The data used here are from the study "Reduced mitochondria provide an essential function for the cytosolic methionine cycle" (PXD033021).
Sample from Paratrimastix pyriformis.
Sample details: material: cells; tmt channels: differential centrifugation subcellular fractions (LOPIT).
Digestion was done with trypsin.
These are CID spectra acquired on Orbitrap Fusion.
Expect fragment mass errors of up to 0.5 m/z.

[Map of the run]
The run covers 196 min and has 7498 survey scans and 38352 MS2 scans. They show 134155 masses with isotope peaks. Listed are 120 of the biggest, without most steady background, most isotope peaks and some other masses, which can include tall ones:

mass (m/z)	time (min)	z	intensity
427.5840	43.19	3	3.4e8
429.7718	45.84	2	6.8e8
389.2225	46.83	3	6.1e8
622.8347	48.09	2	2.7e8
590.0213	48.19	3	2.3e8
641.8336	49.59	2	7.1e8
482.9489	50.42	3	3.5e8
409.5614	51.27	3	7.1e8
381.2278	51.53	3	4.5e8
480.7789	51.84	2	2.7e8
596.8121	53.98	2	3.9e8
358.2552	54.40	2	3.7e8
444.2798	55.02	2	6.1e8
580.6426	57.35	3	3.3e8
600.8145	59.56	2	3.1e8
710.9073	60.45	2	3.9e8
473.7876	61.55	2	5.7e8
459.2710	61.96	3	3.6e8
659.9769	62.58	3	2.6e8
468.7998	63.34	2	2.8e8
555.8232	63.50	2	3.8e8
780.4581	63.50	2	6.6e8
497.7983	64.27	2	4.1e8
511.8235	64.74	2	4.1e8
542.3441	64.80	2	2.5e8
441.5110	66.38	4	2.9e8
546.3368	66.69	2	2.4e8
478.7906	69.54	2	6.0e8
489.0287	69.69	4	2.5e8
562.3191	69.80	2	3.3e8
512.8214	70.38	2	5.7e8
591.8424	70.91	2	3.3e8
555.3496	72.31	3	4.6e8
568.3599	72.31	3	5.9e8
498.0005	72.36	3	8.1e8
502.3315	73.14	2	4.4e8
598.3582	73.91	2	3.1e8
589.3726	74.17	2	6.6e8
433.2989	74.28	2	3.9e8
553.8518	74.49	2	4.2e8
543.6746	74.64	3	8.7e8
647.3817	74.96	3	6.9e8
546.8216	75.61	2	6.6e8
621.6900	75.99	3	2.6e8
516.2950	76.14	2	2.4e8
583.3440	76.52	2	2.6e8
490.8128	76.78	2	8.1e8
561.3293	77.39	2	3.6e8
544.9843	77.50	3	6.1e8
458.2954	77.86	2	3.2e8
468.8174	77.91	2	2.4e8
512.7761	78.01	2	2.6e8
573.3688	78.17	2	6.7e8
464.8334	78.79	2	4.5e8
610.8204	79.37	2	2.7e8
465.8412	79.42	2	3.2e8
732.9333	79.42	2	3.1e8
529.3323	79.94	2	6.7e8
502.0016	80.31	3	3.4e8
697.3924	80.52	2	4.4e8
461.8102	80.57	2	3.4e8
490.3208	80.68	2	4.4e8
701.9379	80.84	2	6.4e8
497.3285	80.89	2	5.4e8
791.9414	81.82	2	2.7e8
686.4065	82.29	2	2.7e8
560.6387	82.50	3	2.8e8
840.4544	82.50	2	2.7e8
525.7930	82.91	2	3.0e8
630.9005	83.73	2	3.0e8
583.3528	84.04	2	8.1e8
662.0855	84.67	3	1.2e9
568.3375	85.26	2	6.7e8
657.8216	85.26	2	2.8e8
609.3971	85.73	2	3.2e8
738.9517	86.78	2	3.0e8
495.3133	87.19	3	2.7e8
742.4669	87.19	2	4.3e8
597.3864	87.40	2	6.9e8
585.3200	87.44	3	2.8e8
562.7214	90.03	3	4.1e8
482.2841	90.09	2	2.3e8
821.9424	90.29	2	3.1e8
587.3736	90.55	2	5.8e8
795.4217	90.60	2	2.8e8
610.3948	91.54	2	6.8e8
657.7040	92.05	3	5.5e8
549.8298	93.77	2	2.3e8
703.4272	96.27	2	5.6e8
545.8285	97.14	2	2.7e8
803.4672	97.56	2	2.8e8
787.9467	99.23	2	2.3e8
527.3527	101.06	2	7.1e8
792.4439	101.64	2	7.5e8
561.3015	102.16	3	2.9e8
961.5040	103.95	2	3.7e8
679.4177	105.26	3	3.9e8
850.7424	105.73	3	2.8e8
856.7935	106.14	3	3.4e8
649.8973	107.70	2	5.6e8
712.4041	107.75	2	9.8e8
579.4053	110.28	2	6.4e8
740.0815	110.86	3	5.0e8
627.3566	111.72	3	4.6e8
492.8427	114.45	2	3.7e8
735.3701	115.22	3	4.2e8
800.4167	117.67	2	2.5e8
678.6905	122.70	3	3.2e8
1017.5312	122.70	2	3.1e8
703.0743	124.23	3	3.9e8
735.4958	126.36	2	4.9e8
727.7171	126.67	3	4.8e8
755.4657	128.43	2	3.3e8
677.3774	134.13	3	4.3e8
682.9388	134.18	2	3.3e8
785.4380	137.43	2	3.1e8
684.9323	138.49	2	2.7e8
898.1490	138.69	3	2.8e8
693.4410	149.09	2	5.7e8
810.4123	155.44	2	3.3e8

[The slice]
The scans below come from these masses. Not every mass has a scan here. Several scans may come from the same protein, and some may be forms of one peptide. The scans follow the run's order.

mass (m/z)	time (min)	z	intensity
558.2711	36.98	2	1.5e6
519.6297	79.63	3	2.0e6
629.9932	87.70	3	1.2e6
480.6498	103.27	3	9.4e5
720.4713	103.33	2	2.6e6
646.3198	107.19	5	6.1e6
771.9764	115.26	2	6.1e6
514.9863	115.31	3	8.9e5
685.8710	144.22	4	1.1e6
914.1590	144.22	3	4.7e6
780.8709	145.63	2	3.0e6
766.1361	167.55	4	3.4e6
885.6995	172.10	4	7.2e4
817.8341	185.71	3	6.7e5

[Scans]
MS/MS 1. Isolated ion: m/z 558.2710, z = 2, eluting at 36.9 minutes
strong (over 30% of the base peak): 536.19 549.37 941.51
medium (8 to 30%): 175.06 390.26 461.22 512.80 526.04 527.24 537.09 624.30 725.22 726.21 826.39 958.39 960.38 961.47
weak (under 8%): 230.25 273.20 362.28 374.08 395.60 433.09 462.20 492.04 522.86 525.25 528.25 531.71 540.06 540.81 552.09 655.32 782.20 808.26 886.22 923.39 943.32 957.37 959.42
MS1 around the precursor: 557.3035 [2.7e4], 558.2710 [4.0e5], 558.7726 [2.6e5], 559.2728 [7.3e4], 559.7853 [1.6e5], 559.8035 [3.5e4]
Best candidate: [TMT6plex]-C[Carbamidomethyl]AYTTDR, 0.99
Matched peaks:
175.06,y_1
273.20,y_2-NH3
362.28,a_1
374.08,y_3-NH3
390.26,b_1
433.09,a_2
461.22,b_2
462.20,b_2 isotope
492.04,y_4
549.37,prec-H2O^2+
624.30,b_3
655.32,y_5
725.22,b_4
726.21,y_6
808.26,b_5-H2O
826.39,b_5
923.39,b_6-H2O
941.51,b_6

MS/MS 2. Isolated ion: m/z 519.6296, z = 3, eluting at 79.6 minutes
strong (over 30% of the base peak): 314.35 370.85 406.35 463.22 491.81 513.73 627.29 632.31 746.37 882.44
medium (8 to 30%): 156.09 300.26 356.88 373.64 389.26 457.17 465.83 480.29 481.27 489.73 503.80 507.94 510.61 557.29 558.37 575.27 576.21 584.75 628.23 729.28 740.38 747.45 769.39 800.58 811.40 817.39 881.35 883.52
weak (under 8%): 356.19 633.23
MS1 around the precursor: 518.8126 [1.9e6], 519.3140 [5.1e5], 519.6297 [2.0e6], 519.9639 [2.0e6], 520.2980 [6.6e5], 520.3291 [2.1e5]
Best candidate: [TMT6plex]-HLFLANGGELTR, 0.99
Matched peaks:
314.35,b_3^2+
370.85,b_4^2+
373.64,y_7^2+
389.26,y_3
406.35,b_5^2+
463.22,b_6^2+
465.83,y_9^2+
480.29,b_2
481.27,b_2 isotope
491.81,b_7^2+
513.73,prec-H2O^3+
557.29,y_5-H2O
575.27,y_5
576.21,y_5 isotope
584.75,b_9^2+
627.29,b_3
628.23,b_3 isotope
632.31,y_6
633.23,y_6 isotope
729.28,y_7-NH3
740.38,b_4
746.37,y_7
747.45,y_7 isotope
811.40,b_5
817.39,y_8

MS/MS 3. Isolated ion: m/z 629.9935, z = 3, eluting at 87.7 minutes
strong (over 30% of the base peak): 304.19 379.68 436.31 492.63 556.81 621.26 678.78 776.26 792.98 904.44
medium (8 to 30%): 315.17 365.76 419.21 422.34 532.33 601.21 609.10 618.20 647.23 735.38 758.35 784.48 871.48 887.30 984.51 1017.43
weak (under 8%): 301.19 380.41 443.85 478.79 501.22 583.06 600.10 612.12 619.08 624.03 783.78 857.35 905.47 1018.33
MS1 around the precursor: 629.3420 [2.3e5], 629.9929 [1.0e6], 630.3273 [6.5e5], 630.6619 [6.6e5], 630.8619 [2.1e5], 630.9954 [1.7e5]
Best candidate: [TMT6plex]-VYHQ[Deamidated]LLQEDIDER, 0.98
Matched peaks:
301.19,a_1
304.19,y_2
315.17,b_3^2+
379.68,b_4^2+ or y_6-H2O^2+
419.21,y_3
436.31,b_5^2+
443.85,y_7-H2O^2+
492.63,b_6^2+
532.33,y_4
556.81,b_7^2+
621.26,b_8^2+
624.03,prec-H2O^3+
647.23,y_5
678.78,b_9^2+
735.38,b_10^2+
758.35,b_4
776.26,y_6
792.98,b_11^2+
857.35,b_12^2+
871.48,b_5
904.44,y_7
905.47,y_7 isotope
984.51,b_6
1017.43,y_8
1018.33,y_8 isotope

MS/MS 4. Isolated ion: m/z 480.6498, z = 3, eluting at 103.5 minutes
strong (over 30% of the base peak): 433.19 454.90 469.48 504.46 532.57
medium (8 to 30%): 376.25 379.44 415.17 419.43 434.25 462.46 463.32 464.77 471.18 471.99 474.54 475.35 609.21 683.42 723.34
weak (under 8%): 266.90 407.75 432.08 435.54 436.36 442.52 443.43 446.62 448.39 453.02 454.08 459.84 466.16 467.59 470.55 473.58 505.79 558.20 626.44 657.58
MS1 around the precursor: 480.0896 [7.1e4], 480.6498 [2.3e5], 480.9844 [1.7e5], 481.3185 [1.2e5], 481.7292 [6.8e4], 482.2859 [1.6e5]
Best candidate: [TMT6plex]-IAVIGPGAVGK[TMT6plex], 0.99
Matched peaks:
376.25,y_1
379.44,y_6^2+
407.75,y_7^2+
415.17,y_2-H2O
419.43,b_7^2+
433.19,y_2
434.25,y_2 isotope
454.90,b_8^2+
464.77,y_8^2+
504.46,b_9^2+
532.57,y_3 or b_10^2+
626.44,b_4
683.42,b_5

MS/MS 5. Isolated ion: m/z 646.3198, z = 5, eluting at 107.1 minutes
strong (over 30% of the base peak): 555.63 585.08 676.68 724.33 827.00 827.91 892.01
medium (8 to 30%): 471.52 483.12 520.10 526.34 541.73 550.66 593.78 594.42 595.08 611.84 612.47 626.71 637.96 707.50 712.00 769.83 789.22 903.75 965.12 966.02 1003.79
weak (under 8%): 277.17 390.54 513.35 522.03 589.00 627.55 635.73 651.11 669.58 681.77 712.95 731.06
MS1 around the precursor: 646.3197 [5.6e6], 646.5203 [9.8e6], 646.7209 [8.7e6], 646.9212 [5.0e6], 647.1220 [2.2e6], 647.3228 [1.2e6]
Best candidate: [TMT6plex]-TGHGPVYTGSLFEDDAELAYGIAAGGHHR, 0.99
Matched peaks:
471.52,b_7^2+
520.10,y_10^2+
522.03,b_8^2+
550.66,b_9^2+
555.63,y_11^2+
593.78,b_10^2+
611.84,y_12^2+
676.68,y_13^2+
712.00,y_14^2+
724.33,b_12^2+
769.83,y_15^2+
827.00,y_16^2+
903.75,b_15^2+
965.12,y_18^2+
1003.79,b_17^2+

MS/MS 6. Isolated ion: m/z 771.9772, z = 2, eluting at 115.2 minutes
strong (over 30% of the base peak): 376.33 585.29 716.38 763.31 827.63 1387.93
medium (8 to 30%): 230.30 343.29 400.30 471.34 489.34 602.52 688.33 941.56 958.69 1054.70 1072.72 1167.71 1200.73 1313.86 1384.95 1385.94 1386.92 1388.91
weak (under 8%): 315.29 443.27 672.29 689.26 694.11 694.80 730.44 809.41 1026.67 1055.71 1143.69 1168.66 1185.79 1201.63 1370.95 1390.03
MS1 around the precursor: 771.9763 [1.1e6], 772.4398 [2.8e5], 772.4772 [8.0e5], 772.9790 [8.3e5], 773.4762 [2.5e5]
Best candidate: [TMT6plex]-LGANMPQLLK[TMT6plex], 0.99
Matched peaks:
315.29,a_1
343.29,b_1
376.33,y_1
400.30,b_2
443.27,a_3
471.34,b_3
489.34,y_2
585.29,b_4
602.52,y_3
716.38,b_5
730.44,y_4
763.31,prec-H2O^2+
827.63,y_5
941.56,b_7
958.69,y_6
1026.67,a_8
1054.70,b_8
1072.72,y_7
1143.69,y_8
1167.71,b_9
1168.66,b_9 isotope
1200.73,y_9
1201.63,y_9 isotope

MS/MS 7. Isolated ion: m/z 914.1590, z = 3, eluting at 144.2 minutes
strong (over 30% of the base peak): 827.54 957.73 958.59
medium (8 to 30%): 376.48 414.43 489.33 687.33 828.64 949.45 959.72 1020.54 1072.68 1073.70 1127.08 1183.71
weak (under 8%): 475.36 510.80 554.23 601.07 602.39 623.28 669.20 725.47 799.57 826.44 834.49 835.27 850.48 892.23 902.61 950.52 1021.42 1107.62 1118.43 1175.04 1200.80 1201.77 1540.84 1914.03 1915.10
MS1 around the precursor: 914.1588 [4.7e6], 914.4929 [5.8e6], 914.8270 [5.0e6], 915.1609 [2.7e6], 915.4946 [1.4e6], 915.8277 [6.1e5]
Against scan 6, this peptide measures about 1197.52 Da heavier. Recurring here: scan 6's y_2, y_3, y_5, y_6, y_7 and y_9. Shifted by that mass: that scan's b_1 to 1540.84 (b_12 here), b_5 to 1914.03 (b_16 here).
Best candidate: [TMT6plex]-SLGTVYVASC[Carbamidomethyl]C[Carbamidomethyl]LGANMPQLLK[TMT6plex], 0.99
Matched peaks:
414.43,y_5^2+
475.36,b_7^2+
489.33,y_2
510.80,b_8^2+
601.07,y_9^2+
602.39,y_3
687.33,b_5
799.57,b_13^2+
827.54,y_5
828.64,y_5 isotope
850.48,b_6
949.45,b_7
950.52,b_7 isotope
957.73,b_16^2+
958.59,y_6
959.72,y_6 isotope
1020.54,b_8
1021.42,b_8 isotope
1072.68,y_7
1073.70,y_7 isotope
1107.62,b_9
1200.80,y_9
1201.77,y_9 isotope
1540.84,b_12
1914.03,b_16
1915.10,b_16 isotope

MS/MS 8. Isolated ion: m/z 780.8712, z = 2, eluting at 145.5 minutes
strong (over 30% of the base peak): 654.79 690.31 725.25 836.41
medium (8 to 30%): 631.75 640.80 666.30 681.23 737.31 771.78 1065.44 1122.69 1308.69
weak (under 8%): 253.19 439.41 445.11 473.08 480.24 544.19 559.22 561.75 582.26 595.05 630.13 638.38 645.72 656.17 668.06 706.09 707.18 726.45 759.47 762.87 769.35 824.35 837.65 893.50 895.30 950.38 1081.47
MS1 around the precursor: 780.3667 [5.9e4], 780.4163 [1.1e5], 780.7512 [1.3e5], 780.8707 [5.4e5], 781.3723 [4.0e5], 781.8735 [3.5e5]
Best candidate: [TMT6plex]-SYWAVGGDGWAY, 0.99
Matched peaks:
253.19,y_2
480.24,b_2
638.38,a_3
666.30,b_3
725.25,y_7
737.31,b_4
771.78,prec-H2O^2+
824.35,y_8
836.41,b_5
893.50,b_6
895.30,y_9
950.38,b_7
1065.44,b_8
1081.47,y_10
1122.69,b_9
1308.69,b_10

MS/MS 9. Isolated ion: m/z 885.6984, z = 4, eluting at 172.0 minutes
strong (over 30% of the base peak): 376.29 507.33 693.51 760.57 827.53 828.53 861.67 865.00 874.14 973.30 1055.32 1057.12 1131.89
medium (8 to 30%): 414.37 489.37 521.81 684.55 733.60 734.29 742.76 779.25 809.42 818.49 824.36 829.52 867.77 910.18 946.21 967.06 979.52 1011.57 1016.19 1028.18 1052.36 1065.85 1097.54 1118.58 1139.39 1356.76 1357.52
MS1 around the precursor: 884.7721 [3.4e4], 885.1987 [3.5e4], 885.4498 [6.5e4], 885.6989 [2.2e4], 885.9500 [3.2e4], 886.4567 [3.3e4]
Best candidate: [TMT6plex]-DLGMYAM[Oxidation]SLGTVYVASC[Carbamidomethyl]C[Carbamidomethyl]LGANMPQLLK[TMT6plex] picked at isotope +2, 0.30; [TMT6plex]-DLGMYAM[Oxidation]SLGTVYVASC[Carbamidomethyl]C[Carbamidomethyl]LGAN[Deamidated]MPQLLK[TMT6plex] picked at isotope +1, 0.15; [TMT6plex]-DLGM[Oxidation]YAMSLGTVYVASC[Carbamidomethyl]C[Carbamidomethyl]LGANMPQLLK[TMT6plex] picked at isotope +2, 0.10
Matched peaks, taking the likeliest candidate:
376.29,y_1
414.37,y_5^2+
489.37,y_2
693.51,b_11^2+
809.42,b_5
827.53,y_5
865.00,b_14-H2O^2+
874.14,b_14^2+
946.21,y_15^2+
1118.58,y_18-H2O^2+

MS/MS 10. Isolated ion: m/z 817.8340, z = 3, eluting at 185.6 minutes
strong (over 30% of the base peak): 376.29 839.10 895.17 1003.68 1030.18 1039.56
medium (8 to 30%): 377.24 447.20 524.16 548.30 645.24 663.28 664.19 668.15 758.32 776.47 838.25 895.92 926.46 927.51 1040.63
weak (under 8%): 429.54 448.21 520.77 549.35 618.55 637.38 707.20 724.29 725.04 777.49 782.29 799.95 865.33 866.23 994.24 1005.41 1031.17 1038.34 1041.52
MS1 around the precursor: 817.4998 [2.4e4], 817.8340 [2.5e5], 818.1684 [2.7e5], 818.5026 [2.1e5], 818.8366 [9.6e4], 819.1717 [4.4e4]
Best candidate: [TMT6plex]-VVLGEAGALPVVLDILDTAK[TMT6plex], 0.90
Matched peaks:
376.29,y_1
377.24,y_1 isotope
447.20,y_2
448.21,y_2 isotope
548.30,y_3
549.35,y_3 isotope
618.55,b_11^2+
645.24,y_4-H2O
663.28,y_4
664.19,y_4 isotope
668.15,b_12^2+
758.32,y_5-H2O
776.47,y_5
777.49,y_5 isotope
838.25,b_15^2+
895.17,b_16^2+
926.46,b_8
1039.56,b_9
1040.63,b_9 isotope

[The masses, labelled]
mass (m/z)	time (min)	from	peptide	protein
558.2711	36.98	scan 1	[TMT6plex]-C[Carbamidomethyl]AYTTDR	Pyruvate:ferredoxin oxidoreductase (A0ABQ8U3W5)
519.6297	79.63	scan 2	[TMT6plex]-HLFLANGGELTR	Ras small GTPase (A0ABQ8UJA1)
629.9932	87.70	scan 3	[TMT6plex]-VYHQ[Deamidated]LLQEDIDER	Pyruvate:ferredoxin oxidoreductase (A0ABQ8U3W5)
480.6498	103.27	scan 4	[TMT6plex]-IAVIGPGAVGK[TMT6plex]	Ras small GTPase (A0ABQ8UJA1)
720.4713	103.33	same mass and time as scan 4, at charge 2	[TMT6plex]-IAVIGPGAVGK[TMT6plex]	Ras small GTPase (A0ABQ8UJA1)
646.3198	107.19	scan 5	[TMT6plex]-TGHGPVYTGSLFEDDAELAYGIAAGGHHR	Pyruvate:ferredoxin oxidoreductase (A0ABQ8U3W5)
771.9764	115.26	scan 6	[TMT6plex]-LGANMPQLLK[TMT6plex]	Pyruvate:ferredoxin oxidoreductase (A0ABQ8U3W5)
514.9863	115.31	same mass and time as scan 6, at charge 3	[TMT6plex]-LGANMPQLLK[TMT6plex]	Pyruvate:ferredoxin oxidoreductase (A0ABQ8U3W5)
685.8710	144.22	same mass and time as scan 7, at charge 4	[TMT6plex]-SLGTVYVASC[Carbamidomethyl]C[Carbamidomethyl]LGANMPQLLK[TMT6plex]	Pyruvate:ferredoxin oxidoreductase (A0ABQ8U3W5)
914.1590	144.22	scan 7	[TMT6plex]-SLGTVYVASC[Carbamidomethyl]C[Carbamidomethyl]LGANMPQLLK[TMT6plex]	Pyruvate:ferredoxin oxidoreductase (A0ABQ8U3W5)
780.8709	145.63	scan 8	[TMT6plex]-SYWAVGGDGWAY	Pyruvate:ferredoxin oxidoreductase (A0ABQ8U3W5)
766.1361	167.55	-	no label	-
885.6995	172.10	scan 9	[TMT6plex]-DLGMYAM[Oxidation]SLGTVYVASC[Carbamidomethyl]C[Carbamidomethyl]LGANMPQLLK[TMT6plex] picked at isotope +2 (only a guess)	Pyruvate:ferredoxin oxidoreductase (A0ABQ8U3W5), if the peptide is right
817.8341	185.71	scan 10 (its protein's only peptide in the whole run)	[TMT6plex]-VVLGEAGALPVVLDILDTAK[TMT6plex]	Protein HGH1 homolog (A0ABQ8UF01) (rests on one peptide)

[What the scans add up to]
- Scans 1, 3, 5, 6, 7 and 8: 6 peptides of Pyruvate:ferredoxin oxidoreductase (PAPYR_12211, A0ABQ8U3W5). These scans cover residues 1575-1610, 1684-1695, 1759-1779 and 1804-1816 of its 1870 residues. Scan 9 may belong here too.
- Scans 2 and 4: 2 peptides of Ras small GTPase (PAPYR_6412, A0ABQ8UJA1). These scans cover residues 42-53 and 97-107 of its 272 residues.